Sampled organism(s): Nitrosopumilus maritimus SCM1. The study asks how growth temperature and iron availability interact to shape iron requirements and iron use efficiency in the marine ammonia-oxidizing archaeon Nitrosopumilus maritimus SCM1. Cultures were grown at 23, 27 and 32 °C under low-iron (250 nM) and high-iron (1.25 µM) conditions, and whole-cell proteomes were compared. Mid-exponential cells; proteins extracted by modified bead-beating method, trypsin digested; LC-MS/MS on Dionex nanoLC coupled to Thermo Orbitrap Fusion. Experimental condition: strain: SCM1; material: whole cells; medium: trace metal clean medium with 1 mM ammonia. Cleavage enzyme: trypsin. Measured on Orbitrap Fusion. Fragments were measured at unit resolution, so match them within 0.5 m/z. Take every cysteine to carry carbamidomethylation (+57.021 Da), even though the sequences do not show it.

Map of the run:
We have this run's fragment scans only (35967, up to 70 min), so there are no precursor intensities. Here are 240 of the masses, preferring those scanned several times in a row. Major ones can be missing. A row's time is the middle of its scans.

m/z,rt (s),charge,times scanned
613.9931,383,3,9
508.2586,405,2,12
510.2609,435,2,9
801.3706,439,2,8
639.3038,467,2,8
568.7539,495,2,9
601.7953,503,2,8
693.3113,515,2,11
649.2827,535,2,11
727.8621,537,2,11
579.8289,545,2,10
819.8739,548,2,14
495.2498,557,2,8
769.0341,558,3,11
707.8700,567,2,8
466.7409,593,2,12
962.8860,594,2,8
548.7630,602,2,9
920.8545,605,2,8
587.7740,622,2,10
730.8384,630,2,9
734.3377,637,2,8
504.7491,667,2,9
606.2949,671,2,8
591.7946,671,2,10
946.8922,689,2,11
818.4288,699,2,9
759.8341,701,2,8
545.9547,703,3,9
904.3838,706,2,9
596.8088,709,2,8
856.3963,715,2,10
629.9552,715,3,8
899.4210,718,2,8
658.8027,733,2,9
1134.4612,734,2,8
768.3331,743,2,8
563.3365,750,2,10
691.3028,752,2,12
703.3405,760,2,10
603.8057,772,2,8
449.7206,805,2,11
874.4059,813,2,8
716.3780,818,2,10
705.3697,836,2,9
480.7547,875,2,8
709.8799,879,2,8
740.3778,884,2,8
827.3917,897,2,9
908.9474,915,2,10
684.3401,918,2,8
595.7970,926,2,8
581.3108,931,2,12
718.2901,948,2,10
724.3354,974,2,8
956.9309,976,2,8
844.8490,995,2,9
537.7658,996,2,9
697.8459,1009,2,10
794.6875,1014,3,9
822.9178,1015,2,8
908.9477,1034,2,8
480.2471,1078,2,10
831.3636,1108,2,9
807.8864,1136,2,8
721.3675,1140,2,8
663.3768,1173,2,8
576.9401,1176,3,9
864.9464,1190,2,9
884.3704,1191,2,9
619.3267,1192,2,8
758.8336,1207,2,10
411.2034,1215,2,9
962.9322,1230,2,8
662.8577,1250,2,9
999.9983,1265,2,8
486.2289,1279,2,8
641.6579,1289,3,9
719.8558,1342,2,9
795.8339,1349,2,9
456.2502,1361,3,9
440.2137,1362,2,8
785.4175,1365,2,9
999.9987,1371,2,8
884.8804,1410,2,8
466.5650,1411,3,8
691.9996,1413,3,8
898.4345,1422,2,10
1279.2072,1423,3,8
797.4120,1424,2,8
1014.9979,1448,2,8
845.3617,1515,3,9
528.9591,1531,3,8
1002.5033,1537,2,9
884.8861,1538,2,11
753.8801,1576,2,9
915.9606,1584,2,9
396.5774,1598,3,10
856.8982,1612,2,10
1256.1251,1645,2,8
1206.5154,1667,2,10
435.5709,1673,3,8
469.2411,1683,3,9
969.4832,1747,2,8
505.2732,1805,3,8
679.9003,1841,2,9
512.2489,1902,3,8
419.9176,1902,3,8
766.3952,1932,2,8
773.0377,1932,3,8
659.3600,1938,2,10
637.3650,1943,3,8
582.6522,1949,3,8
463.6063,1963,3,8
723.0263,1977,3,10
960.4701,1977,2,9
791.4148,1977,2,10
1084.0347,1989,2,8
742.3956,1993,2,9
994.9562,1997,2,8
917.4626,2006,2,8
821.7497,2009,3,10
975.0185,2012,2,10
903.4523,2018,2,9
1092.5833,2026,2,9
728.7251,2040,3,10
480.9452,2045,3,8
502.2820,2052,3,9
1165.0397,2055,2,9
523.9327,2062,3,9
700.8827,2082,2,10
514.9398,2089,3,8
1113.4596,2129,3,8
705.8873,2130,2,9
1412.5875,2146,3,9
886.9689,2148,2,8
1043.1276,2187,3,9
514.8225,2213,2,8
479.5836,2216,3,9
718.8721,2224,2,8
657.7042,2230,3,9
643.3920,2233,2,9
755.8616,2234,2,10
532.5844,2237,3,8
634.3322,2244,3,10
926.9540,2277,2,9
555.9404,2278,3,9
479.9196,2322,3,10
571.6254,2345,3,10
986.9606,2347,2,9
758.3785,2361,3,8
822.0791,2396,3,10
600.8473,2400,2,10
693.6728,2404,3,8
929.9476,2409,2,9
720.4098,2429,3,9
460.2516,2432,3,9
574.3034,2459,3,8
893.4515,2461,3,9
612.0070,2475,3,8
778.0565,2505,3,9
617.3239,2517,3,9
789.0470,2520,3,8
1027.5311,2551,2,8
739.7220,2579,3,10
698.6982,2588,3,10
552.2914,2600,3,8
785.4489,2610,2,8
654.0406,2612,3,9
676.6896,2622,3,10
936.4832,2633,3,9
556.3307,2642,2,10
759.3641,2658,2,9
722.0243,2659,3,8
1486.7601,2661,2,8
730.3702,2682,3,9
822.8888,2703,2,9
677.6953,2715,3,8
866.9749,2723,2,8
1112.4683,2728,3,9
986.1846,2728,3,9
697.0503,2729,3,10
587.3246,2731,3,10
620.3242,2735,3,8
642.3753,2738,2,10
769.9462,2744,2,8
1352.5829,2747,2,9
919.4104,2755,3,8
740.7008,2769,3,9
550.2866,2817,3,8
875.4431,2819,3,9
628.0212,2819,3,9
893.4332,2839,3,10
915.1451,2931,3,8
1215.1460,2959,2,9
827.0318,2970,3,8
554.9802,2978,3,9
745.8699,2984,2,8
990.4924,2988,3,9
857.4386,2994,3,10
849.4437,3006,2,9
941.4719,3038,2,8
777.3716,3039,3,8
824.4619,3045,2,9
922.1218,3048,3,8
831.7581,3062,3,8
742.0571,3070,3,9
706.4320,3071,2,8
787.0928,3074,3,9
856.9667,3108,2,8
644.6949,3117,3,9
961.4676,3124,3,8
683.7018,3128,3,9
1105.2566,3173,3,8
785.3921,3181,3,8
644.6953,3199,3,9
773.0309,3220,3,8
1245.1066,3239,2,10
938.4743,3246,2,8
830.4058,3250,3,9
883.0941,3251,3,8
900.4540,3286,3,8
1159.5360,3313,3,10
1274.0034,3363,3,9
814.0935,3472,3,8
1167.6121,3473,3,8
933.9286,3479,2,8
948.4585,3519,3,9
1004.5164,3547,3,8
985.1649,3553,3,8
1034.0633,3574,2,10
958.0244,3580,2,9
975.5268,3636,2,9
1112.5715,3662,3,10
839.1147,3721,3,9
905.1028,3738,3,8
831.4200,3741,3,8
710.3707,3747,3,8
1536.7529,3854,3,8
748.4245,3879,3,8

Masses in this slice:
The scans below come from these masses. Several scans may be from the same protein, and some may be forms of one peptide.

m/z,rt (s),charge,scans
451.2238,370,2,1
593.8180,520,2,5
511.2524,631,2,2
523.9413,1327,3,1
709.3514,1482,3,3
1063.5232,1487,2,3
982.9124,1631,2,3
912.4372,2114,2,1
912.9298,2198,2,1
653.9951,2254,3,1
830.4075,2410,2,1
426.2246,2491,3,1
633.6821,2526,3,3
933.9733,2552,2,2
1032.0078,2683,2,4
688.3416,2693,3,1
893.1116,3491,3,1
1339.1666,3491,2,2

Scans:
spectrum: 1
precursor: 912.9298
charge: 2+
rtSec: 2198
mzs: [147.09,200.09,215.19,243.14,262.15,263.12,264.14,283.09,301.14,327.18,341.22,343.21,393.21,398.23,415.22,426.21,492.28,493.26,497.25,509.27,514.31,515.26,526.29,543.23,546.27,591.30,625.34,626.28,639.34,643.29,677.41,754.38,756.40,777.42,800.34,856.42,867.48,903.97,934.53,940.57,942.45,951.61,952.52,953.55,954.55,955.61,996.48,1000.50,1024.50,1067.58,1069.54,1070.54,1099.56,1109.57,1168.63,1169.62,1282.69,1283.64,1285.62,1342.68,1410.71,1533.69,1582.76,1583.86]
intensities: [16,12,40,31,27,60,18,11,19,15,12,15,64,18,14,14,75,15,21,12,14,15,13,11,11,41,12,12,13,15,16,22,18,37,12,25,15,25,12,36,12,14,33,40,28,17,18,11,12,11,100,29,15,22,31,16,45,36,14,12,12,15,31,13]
Peptide candidates:
1. LEN(+0.98)GQNVEYWVVMDK (prob. 0.95)
Ion assignments: 147.09 [y1] | 215.19 [a2] | 243.14 [b2] | 262.15 [y2] | 341.22 [b3-17] | 393.21 [y3] | 398.23 [b4-17] | 415.22 [b4] | 492.28 [y4] | 493.26 [y4 isotope] | 515.26 [a5] | 526.29 [b5-17] | 543.23 [b5] | 591.30 [y5] | 639.34 [b6-18] | 756.40 [b7] | 777.42 [y6] | 856.42 [y14^2] | 867.48 [b8-18] | 903.97 [precursor-18^2] | 940.57 [y7] | 1069.54 [y8] | 1070.54 [y8 isotope] | 1168.63 [y9] | 1169.62 [y9 isotope] | 1282.69 [y10] | 1283.64 [y10 isotope] | 1410.71 [y11] | 1582.76 [y13] | 1583.86 [y13 isotope]

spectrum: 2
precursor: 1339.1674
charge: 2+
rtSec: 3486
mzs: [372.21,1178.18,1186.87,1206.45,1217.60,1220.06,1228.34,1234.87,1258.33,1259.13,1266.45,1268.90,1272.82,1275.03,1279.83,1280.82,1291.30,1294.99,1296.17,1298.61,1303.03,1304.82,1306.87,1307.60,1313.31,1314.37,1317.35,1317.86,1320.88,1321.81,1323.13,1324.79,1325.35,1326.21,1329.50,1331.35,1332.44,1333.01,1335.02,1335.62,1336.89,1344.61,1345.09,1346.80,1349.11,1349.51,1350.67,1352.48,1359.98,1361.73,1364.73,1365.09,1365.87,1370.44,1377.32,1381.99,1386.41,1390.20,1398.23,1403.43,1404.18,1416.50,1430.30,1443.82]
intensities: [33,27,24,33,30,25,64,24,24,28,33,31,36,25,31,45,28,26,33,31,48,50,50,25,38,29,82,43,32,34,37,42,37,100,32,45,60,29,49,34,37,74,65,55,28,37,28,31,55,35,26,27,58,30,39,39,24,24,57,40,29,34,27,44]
Peptide candidates:
1. GWQIPLPVFACTLEYAPVCGVDGK (prob. 0.60)
Ion assignments: 372.21 [b3] | 1217.60 [y22^2] | 1307.60 [y12]

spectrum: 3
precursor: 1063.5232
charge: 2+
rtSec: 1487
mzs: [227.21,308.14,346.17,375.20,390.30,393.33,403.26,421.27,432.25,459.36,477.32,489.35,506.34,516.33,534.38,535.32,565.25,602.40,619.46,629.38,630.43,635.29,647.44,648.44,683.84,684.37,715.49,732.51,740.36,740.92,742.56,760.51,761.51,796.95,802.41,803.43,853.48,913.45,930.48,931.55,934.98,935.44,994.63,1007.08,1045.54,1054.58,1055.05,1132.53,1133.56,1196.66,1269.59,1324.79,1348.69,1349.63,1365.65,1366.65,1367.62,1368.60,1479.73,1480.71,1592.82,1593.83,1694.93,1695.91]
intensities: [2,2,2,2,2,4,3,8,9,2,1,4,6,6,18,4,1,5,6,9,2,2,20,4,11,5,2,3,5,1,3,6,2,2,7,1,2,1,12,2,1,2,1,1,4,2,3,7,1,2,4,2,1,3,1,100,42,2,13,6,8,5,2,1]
Peptide candidates:
1. IGSYILLPHSDQPSGEPCR (prob. 0.99)
Ion assignments: 393.33 [a4] | 403.26 [b4-18] | 421.27 [b4] | 432.25 [y3] | 506.34 [a5] | 516.33 [b5-18] | 534.38 [b5] | 535.32 [b5 isotope] | 619.46 [a6] | 629.38 [b6-18] | 647.44 [b6] | 648.44 [b6 isotope] | 683.84 [y12^2] | 732.51 [a7] | 740.36 [y13^2] | 742.56 [b7-18] | 760.51 [b7] | 761.51 [b7 isotope] | 796.95 [y14^2] | 802.41 [y7] | 803.43 [y7 isotope] | 930.48 [y8] | 931.55 [y8 isotope] | 994.63 [b9] | 1045.54 [y9] | 1132.53 [y10] | 1133.56 [y10 isotope] | 1196.66 [b11] | 1269.59 [y11] | 1324.79 [b12] | 1349.63 [y12-17] | 1366.65 [y12] | 1367.62 [y12 isotope] | 1479.73 [y13] | 1480.71 [y13 isotope] | 1592.82 [y14] | 1593.83 [y14 isotope] | 1694.93 [b16] | 1695.91 [b16 isotope]

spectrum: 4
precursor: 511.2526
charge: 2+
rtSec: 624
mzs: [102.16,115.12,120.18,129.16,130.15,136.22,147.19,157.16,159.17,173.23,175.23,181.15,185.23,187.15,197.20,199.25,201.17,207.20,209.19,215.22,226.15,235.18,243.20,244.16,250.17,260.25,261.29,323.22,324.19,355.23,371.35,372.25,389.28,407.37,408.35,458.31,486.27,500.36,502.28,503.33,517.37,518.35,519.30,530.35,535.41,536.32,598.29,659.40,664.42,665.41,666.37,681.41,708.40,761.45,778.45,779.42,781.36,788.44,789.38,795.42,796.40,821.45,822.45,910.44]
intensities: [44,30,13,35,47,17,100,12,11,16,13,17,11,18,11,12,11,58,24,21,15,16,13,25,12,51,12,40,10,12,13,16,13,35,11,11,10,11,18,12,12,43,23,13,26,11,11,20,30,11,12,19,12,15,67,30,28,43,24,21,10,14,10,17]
Peptide candidates:
1. GGENEQFIK (prob. 0.99)
Ion assignments: 115.12 [b2] | 120.18 [imm. F] | 129.16 [y1-18] | 130.15 [y1-17] | 147.19 [y1] | 226.15 [b3-18] | 243.20 [y2-17] | 244.16 [b3] | 260.25 [y2] | 389.28 [y3-18] | 407.37 [y3] | 408.35 [y3 isotope] | 502.28 [precursor-18^2] | 518.35 [y4-17] | 535.41 [y4] | 536.32 [y4 isotope] | 598.29 [b6-17] | 664.42 [y5] | 665.41 [y5 isotope] | 761.45 [y6-17] | 778.45 [y6] | 779.42 [y6 isotope]

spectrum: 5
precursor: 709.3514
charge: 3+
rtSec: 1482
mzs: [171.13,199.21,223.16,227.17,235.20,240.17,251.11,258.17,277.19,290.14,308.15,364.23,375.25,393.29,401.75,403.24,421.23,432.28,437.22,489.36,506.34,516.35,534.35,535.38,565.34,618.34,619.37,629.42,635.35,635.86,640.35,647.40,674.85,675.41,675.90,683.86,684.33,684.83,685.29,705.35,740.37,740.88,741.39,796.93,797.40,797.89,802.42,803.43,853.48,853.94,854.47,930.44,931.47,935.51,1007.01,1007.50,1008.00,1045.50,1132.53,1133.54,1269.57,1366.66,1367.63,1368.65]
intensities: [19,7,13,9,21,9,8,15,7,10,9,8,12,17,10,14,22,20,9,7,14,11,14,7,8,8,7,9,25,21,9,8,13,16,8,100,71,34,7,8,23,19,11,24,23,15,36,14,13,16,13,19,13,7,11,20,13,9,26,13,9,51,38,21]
The same neutral mass as scan 3, in a different charge state and at about the same time. Shared peaks include scan 3's y8, y9, y10, y11, y12, y12^2, y13^2 and y14^2.
Peptide candidates:
1. IGSYILLPHSDQPSGEPCR (prob. 0.99)
Ion assignments: 171.13 [b2] | 240.17 [b3-18] | 258.17 [b3] | 393.29 [a4] | 401.75 [y7^2] | 403.24 [b4-18] | 421.23 [b4] | 432.28 [y3] | 506.34 [a5] | 516.35 [b5-18] | 534.35 [b5] | 618.34 [y5] | 629.42 [b6-18] | 635.35 [y11^2] | 647.40 [b6] | 674.85 [y12-18^2] | 683.86 [y12^2] | 705.35 [y6] | 740.37 [y13^2] | 796.93 [y14^2] | 802.42 [y7] | 803.43 [y7 isotope] | 853.48 [y15^2] | 930.44 [y8] | 931.47 [y8 isotope] | 1007.01 [y18^2] | 1045.50 [y9] | 1132.53 [y10] | 1133.54 [y10 isotope] | 1269.57 [y11] | 1366.66 [y12] | 1367.63 [y12 isotope]

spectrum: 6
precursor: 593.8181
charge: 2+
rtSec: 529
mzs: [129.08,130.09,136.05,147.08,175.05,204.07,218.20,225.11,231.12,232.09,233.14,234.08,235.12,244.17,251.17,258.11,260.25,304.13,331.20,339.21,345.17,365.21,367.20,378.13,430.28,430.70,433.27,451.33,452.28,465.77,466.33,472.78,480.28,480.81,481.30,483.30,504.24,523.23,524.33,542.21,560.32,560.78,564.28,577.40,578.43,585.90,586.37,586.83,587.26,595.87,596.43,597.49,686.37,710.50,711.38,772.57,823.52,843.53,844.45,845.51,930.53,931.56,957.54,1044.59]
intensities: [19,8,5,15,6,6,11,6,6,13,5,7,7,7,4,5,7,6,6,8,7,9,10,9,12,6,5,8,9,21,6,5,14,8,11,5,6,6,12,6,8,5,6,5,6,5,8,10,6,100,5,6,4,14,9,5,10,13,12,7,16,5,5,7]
Peptide candidates:
1. CAIASSHVTIK (prob. 0.90)
Ion assignments: 129.08 [y1-18] | 147.08 [y1] | 204.07 [a2] | 232.09 [b2] | 260.25 [y2] | 345.17 [b3] | 597.49 [y5]

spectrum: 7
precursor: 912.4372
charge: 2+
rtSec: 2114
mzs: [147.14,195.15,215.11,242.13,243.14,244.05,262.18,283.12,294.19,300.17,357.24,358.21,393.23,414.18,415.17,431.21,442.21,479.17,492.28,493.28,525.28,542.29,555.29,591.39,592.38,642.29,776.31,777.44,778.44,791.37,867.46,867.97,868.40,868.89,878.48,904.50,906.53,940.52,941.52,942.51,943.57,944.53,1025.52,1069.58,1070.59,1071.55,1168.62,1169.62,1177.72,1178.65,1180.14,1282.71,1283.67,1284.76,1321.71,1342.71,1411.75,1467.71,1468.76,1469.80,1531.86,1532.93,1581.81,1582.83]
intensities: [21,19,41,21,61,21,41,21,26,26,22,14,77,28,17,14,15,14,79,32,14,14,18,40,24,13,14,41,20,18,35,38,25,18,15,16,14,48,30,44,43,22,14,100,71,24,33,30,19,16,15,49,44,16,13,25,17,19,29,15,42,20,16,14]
Against scan 1, this peptide measures about 0.99 Da lighter. Shared peaks include scan 1's y3, y4, y5, y6, y7, y8, y9 and y10.
Peptide candidates:
1. LENGQNVEYWVVMDK (prob. 0.99)
Ion assignments: 147.14 [y1] | 215.11 [a2] | 243.14 [b2] | 262.18 [y2] | 357.24 [b3] | 393.23 [y3] | 414.18 [b4] | 492.28 [y4] | 493.28 [y4 isotope] | 525.28 [b5-17] | 542.29 [b5] | 591.39 [y5] | 777.44 [y6] | 778.44 [y6 isotope] | 791.37 [y13^2] | 867.46 [b8-17] | 940.52 [y7] | 941.52 [y7 isotope] | 1069.58 [y8] | 1070.59 [y8 isotope] | 1168.62 [y9] | 1169.62 [y9 isotope] | 1282.71 [y10] | 1283.67 [y10 isotope] | 1467.71 [y12] | 1581.81 [y13] | 1582.83 [y13 isotope]

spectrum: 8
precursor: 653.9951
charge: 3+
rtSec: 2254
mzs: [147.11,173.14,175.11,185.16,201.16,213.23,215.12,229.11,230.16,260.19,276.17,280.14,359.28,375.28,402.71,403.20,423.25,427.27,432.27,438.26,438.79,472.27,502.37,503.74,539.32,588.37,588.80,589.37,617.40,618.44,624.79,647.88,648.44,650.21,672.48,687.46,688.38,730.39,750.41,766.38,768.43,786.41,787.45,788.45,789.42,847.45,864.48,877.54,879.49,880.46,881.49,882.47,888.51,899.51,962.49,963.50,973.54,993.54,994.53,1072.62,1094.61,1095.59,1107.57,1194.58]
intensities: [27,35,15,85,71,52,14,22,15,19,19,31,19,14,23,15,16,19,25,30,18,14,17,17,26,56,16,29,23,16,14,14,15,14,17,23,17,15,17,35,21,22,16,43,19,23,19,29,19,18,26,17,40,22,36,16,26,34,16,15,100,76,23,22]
Peptide candidates:
1. IFHVDSSLVDCVGVGPMK (prob. 0.99)
Ion assignments: 147.11 [y1] | 260.19 [y2-18] | 375.28 [y3] | 432.27 [y4] | 588.37 [y6] | 687.46 [y7] | 768.43 [b7-18] | 786.41 [b7] | 847.45 [y8] | 881.49 [b8-18] | 882.47 [b8-18 isotope] | 899.51 [b8] | 962.49 [y9] | 963.50 [y9 isotope]

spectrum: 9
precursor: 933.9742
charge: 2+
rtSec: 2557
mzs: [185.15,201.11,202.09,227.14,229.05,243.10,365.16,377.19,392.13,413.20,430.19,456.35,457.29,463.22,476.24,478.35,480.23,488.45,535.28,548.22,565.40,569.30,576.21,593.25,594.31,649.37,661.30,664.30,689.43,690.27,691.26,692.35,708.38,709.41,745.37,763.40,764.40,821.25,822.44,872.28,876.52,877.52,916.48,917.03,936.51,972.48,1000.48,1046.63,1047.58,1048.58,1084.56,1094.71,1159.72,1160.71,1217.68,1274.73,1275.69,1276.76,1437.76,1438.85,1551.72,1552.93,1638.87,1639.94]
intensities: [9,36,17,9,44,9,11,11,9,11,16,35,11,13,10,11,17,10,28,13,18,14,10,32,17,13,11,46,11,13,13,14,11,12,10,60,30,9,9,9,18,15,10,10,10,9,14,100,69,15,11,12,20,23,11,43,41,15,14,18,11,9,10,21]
Peptide candidates:
1. VESNYDILGIVEGTTEK (prob. 0.99)
Ion assignments: 201.11 [a2] | 229.05 [b2] | 377.19 [y3] | 413.20 [b4-17] | 430.19 [b4] | 478.35 [y4] | 535.28 [y5] | 576.21 [b5-17] | 593.25 [b5] | 664.30 [y6] | 690.27 [b6-18] | 708.38 [b6] | 745.37 [y7-18] | 763.40 [y7] | 764.40 [y7 isotope] | 821.25 [b7] | 876.52 [y8] | 916.48 [b8-18 or y9-17] | 1046.63 [y10] | 1047.58 [y10 isotope] | 1159.72 [y11] | 1274.73 [y12] | 1275.69 [y12 isotope] | 1437.76 [y13] | 1551.72 [y14] | 1638.87 [y15]

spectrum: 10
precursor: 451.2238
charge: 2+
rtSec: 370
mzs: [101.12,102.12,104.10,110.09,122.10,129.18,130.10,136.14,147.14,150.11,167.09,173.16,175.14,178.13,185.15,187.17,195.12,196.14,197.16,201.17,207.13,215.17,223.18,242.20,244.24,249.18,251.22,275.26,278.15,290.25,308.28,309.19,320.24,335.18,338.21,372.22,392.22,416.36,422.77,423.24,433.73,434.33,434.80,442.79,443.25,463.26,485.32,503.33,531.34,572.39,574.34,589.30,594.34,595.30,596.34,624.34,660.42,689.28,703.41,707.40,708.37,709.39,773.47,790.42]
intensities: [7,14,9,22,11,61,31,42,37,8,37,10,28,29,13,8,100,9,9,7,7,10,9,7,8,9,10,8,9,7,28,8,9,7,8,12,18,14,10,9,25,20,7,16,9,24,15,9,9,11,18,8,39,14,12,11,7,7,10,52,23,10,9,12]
Peptide candidates:
1. GHLMAGGMK (prob. 0.99)
Ion assignments: 104.10 [imm. M] | 110.09 [imm. H] | 129.18 [y1-18] | 147.14 [y1] | 167.09 [a2] | 195.12 [b2] | 278.15 [y2] | 290.25 [b3-18] | 308.28 [b3] | 335.18 [y3] | 392.22 [y4] | 422.77 [y8^2] | 463.26 [y5] | 594.34 [y6] | 595.30 [y6 isotope] | 624.34 [b7] | 689.28 [y7-18] | 707.40 [y7] | 708.37 [y7 isotope]

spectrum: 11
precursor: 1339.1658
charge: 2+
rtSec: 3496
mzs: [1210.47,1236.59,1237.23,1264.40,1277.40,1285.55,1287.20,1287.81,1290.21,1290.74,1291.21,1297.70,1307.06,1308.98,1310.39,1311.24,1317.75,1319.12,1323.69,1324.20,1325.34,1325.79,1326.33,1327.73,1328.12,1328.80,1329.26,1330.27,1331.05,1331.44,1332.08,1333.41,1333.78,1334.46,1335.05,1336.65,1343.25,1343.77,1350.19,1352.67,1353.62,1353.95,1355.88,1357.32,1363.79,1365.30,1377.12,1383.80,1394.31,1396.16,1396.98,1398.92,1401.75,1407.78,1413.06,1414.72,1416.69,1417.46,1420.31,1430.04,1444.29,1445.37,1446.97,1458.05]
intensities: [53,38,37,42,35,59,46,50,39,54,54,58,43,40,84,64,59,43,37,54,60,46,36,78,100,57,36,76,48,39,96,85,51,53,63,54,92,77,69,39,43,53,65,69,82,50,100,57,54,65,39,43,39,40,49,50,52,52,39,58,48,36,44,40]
Peptide candidates:
1. GWQIPLPVFACTLEYAPVCGVDGK (prob. 0.60)
Ion assignments: 1330.27 [precursor-18^2]

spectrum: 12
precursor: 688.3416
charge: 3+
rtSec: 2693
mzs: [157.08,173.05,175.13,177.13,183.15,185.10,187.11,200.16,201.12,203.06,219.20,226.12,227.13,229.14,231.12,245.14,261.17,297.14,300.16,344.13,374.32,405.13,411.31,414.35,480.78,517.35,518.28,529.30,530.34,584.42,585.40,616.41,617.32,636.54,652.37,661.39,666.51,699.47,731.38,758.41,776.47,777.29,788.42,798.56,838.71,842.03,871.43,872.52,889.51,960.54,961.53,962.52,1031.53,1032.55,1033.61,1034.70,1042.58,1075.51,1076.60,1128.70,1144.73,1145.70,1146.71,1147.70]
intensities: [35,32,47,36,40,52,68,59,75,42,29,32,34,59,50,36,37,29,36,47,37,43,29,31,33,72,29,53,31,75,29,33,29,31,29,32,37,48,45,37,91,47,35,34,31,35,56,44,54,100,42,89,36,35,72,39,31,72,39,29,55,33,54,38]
Peptide candidates:
1. GVCAPGFVSLGEICVLNDR (prob. 0.99)
Ion assignments: 157.08 [b2 or y1-18] | 175.13 [y1] | 517.35 [y4] | 518.28 [y4 isotope] | 616.41 [y5] | 776.47 [y6] | 777.29 [y6 isotope] | 788.42 [b8] | 838.71 [y15^2] | 889.51 [y7] | 1075.51 [y9] | 1076.60 [y9 isotope]

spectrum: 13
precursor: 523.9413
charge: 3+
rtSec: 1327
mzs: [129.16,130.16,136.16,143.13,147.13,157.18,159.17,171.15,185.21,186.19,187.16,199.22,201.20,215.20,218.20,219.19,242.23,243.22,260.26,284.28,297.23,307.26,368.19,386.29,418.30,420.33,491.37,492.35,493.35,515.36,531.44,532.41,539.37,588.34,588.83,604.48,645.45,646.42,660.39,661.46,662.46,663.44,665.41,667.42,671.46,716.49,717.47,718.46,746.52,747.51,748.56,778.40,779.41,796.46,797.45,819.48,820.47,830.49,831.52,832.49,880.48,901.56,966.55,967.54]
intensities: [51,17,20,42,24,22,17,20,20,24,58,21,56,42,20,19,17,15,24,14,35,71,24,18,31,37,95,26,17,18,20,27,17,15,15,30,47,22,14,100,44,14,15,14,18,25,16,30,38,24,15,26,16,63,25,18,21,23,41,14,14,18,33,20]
Peptide candidates:
1. DISHQGTGLGLAICK (prob. 0.99)
Ion assignments: 129.16 [y1-18] | 147.13 [y1] | 201.20 [a2] | 307.26 [y2] | 420.33 [y3] | 491.37 [y4] | 492.35 [y4 isotope] | 531.44 [b11-18^2] | 604.48 [y5] | 661.46 [y6] | 662.46 [y6 isotope] | 671.46 [y13^2] | 778.40 [b8-18] | 779.41 [b8-18 isotope] | 796.46 [b8] | 797.45 [b8 isotope] | 831.52 [y8] | 832.49 [y8 isotope] | 966.55 [b10] | 967.54 [b10 isotope]

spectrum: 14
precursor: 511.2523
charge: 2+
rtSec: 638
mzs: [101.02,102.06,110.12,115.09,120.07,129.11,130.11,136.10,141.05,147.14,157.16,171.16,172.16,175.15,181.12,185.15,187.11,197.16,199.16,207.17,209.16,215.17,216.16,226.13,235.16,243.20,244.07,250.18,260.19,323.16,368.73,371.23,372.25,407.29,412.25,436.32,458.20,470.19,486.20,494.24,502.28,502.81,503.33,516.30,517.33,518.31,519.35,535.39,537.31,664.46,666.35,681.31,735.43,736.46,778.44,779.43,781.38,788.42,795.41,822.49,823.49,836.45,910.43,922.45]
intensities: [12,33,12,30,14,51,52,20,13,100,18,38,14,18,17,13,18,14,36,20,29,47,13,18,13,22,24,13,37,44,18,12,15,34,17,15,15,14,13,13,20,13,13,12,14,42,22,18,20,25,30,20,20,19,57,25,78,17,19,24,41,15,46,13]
Same precursor as scan 4 and at about the same time. The peaks in common include that scan's b2, b3, y1, y2, y3, y4, y5 and y6.
Peptide candidates:
1. GGENEQFIK (prob. 0.99)
Ion assignments: 115.09 [b2] | 120.07 [imm. F] | 129.11 [y1-18] | 130.11 [y1-17] | 147.14 [y1] | 226.13 [b3-18] | 243.20 [y2-17] | 244.07 [b3] | 260.19 [y2] | 407.29 [y3] | 470.19 [b5-17] | 502.28 [precursor-18^2] | 535.39 [y4] | 664.46 [y5] | 778.44 [y6] | 779.43 [y6 isotope]

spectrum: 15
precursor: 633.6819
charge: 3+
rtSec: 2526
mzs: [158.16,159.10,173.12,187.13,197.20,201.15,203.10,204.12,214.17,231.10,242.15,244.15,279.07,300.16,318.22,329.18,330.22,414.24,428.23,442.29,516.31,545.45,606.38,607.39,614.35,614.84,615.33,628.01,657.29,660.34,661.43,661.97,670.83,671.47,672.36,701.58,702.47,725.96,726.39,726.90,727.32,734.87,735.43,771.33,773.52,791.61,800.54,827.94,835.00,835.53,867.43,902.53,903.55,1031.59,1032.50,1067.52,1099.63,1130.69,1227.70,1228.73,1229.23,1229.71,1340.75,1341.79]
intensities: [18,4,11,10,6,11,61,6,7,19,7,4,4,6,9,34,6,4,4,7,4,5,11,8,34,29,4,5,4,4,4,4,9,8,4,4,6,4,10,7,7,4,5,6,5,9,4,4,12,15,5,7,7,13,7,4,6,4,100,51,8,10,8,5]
Peptide candidates:
1. MVSLQIPVEELDELRK (prob. 0.99)
Ion assignments: 203.10 [a2] | 231.10 [b2] | 300.16 [b3-18] | 318.22 [b3] | 516.31 [y8^2] | 545.45 [y4] | 614.35 [y10^2] | 660.34 [y5] | 661.97 [y11-18^2] | 670.83 [y11^2] | 725.96 [y12-18^2] | 734.87 [y12^2] | 773.52 [y6] | 791.61 [y13^2] | 835.00 [y14^2] | 902.53 [y7] | 1031.59 [y8] | 1032.50 [y8 isotope] | 1130.69 [y9] | 1227.70 [y10] | 1228.73 [y10 isotope] | 1340.75 [y11] | 1341.79 [y11 isotope]

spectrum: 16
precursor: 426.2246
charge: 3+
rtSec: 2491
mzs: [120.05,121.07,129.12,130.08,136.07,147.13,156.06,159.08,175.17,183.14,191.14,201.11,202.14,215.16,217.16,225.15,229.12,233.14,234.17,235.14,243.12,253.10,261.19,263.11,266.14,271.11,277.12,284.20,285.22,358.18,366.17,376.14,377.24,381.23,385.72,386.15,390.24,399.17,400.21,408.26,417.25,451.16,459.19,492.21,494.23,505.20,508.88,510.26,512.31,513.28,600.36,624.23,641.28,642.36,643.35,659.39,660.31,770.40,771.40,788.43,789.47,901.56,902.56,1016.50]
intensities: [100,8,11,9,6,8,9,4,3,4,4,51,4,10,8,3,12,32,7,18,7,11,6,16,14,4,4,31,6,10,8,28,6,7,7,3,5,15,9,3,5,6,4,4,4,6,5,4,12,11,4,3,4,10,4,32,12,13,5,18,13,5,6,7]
Peptide candidates:
1. LFDLEFLDHK (prob. 0.99)
Ion assignments: 120.05 [imm. F] | 129.12 [y1-18] | 147.13 [y1] | 233.14 [a2] | 243.12 [b2-18] | 261.19 [b2] | 266.14 [y2-18] | 284.20 [y2] | 358.18 [b3-18] | 376.14 [b3] | 377.24 [b3 isotope] | 381.23 [y3-18] | 399.17 [y3] | 494.23 [y4-18] | 508.88 [y8^2] | 512.31 [y4] | 600.36 [b5-18] | 642.36 [y5-17] | 643.35 [y5-17 isotope] | 659.39 [y5] | 660.31 [y5 isotope] | 770.40 [y6-18] | 788.43 [y6] | 901.56 [y7] | 1016.50 [y8]

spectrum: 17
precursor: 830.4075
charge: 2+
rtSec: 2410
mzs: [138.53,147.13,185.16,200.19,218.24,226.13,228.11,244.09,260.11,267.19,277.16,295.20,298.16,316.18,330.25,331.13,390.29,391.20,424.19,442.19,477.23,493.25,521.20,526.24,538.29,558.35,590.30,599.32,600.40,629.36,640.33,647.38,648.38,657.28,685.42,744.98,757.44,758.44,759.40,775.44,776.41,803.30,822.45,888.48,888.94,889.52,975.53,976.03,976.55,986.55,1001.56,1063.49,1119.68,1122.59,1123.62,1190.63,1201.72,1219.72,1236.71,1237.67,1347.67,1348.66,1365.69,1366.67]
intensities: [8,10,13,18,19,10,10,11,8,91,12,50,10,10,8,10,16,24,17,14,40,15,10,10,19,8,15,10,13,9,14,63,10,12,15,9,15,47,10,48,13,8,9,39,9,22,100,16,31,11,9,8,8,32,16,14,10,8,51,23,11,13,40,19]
Peptide candidates:
1. FFENFSIQGLSGDAK (prob. 0.99)
Ion assignments: 147.13 [y1] | 200.19 [y2-18] | 218.24 [y2] | 267.19 [a2] | 277.16 [b2-18] | 295.20 [b2] | 316.18 [y3-17] | 390.29 [y4] | 424.19 [b3] | 477.23 [y5] | 521.20 [b4-17] | 538.29 [b4] | 590.30 [y6] | 629.36 [y7-18] | 647.38 [y7] | 648.38 [y7 isotope] | 657.28 [a5] | 685.42 [b5] | 758.44 [y8-17] | 759.40 [y8-17 isotope] | 775.44 [y8] | 776.41 [y8 isotope] | 888.48 [y9] | 975.53 [y10] | 1122.59 [y11] | 1123.62 [y11 isotope] | 1236.71 [y12] | 1237.67 [y12 isotope] | 1347.67 [y13-18] | 1348.66 [y13-17] | 1365.69 [y13] | 1366.67 [y13 isotope]

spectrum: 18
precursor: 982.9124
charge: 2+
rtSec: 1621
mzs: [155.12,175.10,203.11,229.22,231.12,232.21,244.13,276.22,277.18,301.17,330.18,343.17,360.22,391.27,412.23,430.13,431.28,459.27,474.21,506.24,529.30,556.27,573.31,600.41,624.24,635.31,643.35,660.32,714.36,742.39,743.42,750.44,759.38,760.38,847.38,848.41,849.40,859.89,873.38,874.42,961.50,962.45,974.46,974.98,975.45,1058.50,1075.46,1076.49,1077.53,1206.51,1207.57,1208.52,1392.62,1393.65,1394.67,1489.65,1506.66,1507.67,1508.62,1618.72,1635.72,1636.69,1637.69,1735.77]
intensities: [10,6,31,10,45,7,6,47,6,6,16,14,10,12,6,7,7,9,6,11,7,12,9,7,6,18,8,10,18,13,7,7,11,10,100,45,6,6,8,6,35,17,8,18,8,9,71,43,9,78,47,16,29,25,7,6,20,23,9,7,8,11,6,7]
Peptide candidates:
1. VMVENWMNNPDEDDTR (prob. 0.99)
Ion assignments: 175.10 [y1] | 203.11 [a2] | 231.12 [b2] | 276.22 [y2] | 330.18 [b3] | 391.27 [y3] | 459.27 [b4] | 506.24 [y4] | 529.30 [y9-18^2] | 556.27 [b5-17] | 573.31 [b5] | 635.31 [y5] | 742.39 [b6-17] | 743.42 [b6-17 isotope] | 750.44 [y6] | 759.38 [b6] | 847.38 [y7] | 848.41 [y7 isotope] | 873.38 [b7-17] | 961.50 [y8] | 962.45 [y8 isotope] | 1058.50 [y9-17] | 1075.46 [y9] | 1076.49 [y9 isotope] | 1206.51 [y10] | 1207.57 [y10 isotope] | 1392.62 [y11] | 1393.65 [y11 isotope] | 1489.65 [y12-17] | 1506.66 [y12] | 1507.67 [y12 isotope] | 1618.72 [y13-17] | 1635.72 [y13]

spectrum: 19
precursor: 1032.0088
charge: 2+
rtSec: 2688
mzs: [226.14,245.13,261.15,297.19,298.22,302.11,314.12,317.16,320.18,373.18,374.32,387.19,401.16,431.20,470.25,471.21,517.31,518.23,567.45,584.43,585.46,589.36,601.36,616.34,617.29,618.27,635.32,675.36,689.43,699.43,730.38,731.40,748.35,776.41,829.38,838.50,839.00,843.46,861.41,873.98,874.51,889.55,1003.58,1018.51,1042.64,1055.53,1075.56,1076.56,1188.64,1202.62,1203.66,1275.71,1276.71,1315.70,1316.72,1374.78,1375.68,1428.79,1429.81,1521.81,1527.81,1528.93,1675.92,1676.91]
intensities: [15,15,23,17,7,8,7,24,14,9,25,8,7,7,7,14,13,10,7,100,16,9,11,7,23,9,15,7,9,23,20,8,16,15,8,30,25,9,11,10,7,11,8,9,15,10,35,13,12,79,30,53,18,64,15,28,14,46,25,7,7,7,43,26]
Same neutral mass as scan 12, at another charge and at about the same time. Shared peaks include scan 12's y4, y5, y6, y7, y9 and y15^2.
Peptide candidates:
1. GVCAPGFVSLGEICVLNDR (prob. 0.99)
Ion assignments: 317.16 [b3] | 387.19 [y3-17] | 517.31 [y4] | 616.34 [y5] | 689.43 [b7] | 776.41 [y6] | 838.50 [y15^2] | 873.98 [y16^2] | 889.55 [y7] | 1003.58 [y18^2] | 1018.51 [y8] | 1075.56 [y9] | 1076.56 [y9 isotope] | 1188.64 [y10] | 1275.71 [y11] | 1276.71 [y11 isotope] | 1374.78 [y12] | 1375.68 [y12 isotope] | 1521.81 [y13] | 1528.93 [b15-18] | 1675.92 [y15] | 1676.91 [y15 isotope]

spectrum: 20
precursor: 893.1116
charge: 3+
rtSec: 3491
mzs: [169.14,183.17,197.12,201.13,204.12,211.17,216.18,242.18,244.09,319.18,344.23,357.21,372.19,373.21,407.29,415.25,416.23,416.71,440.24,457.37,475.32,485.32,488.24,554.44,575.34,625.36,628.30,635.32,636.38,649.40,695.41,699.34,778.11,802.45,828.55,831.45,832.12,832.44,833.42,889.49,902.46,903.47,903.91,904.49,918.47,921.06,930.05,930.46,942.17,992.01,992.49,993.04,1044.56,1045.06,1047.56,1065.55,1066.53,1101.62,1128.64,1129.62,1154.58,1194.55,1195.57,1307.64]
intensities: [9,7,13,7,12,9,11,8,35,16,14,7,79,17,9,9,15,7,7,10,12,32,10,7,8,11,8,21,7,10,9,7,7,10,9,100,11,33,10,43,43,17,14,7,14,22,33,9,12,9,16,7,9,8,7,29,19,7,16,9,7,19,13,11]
Peptide candidates:
1. GWQIPLPVFACTLEYAPVCGVDGK (prob. 0.99)
Ion assignments: 204.12 [y2] | 216.18 [a2] | 244.09 [b2] | 319.18 [y3] | 344.23 [a3] | 372.19 [b3] | 373.21 [b3 isotope] | 416.23 [y8^2] | 475.32 [y5] | 485.32 [b4] | 635.32 [y6] | 636.38 [y6 isotope] | 695.41 [b6] | 831.45 [y8] | 902.46 [y9] | 903.47 [y9 isotope] | 992.01 [y18^2] | 1047.56 [y10-18] | 1065.55 [y10] | 1066.53 [y10 isotope] | 1194.55 [y11] | 1195.57 [y11 isotope] | 1307.64 [y12]

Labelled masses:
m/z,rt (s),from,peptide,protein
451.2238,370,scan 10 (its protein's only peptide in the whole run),GHLMAGGMK,Roadblock/LAMTOR2 domain-containing protein (A9A3F3) (rests on one peptide)
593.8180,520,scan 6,CAIASSHVTIK,Proteinase inhibitor I1 Kazal (A9A3H9)
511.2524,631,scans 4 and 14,GGENEQFIK,Heat shock protein DnaJ domain protein (A9A3W3)
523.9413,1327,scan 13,DISHQGTGLGLAICK,Histidine kinase (A9A2A5)
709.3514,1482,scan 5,IGSYILLPHSDQPSGEPCR,eif5a
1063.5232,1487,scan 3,IGSYILLPHSDQPSGEPCR,eif5a
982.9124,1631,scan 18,VMVENWMNNPDEDDTR,Proteinase inhibitor I1 Kazal (A9A3H9)
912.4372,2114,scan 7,LENGQNVEYWVVMDK,eif5a
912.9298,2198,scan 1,LEN(+0.98)GQNVEYWVVMDK,eif5a
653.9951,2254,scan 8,IFHVDSSLVDCVGVGPMK,Proteinase inhibitor I1 Kazal (A9A3H9)
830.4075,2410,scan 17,FFENFSIQGLSGDAK,Heat shock protein DnaJ domain protein (A9A3W3)
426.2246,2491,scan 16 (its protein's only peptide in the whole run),LFDLEFLDHK,GCN5-related N-acetyltransferase (A9A421) (rests on one peptide)
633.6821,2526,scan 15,MVSLQIPVEELDELRK,Proteinase inhibitor I1 Kazal (A9A3H9)
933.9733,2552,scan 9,VESNYDILGIVEGTTEK,Heat shock protein DnaJ domain protein (A9A3W3)
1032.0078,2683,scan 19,GVCAPGFVSLGEICVLNDR,Proteinase inhibitor I1 Kazal (A9A3H9)
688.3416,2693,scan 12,GVCAPGFVSLGEICVLNDR,Proteinase inhibitor I1 Kazal (A9A3H9)
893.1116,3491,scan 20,GWQIPLPVFACTLEYAPVCGVDGK,Proteinase inhibitor I1 Kazal (A9A3H9)
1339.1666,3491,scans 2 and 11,GWQIPLPVFACTLEYAPVCGVDGK (uncertain),"Proteinase inhibitor I1 Kazal (A9A3H9), if the peptide is right"

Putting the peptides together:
- Scans 1, 3, 5 and 7: 2 peptides of Translation initiation factor 5A (eif5a, A9A212). These scans cover residues 12-30 and 114-128 of its 136 residues.
- Scans 4, 9, 14 and 17: 3 peptides of Heat shock protein DnaJ domain protein (Nmar_1767, A9A3W3). These scans cover residues 2-18, 36-44 and 295-309 of its 384 residues.
- Scans 6, 8, 12, 15, 18, 19 and 20: 6 peptides of Proteinase inhibitor I1 Kazal (Nmar_1015, A9A3H9). These scans cover residues 40-55, 90-105, 121-138, 208-226, 294-317 and 323-333 of its 343 residues. Scans 2 and 11 may belong here too.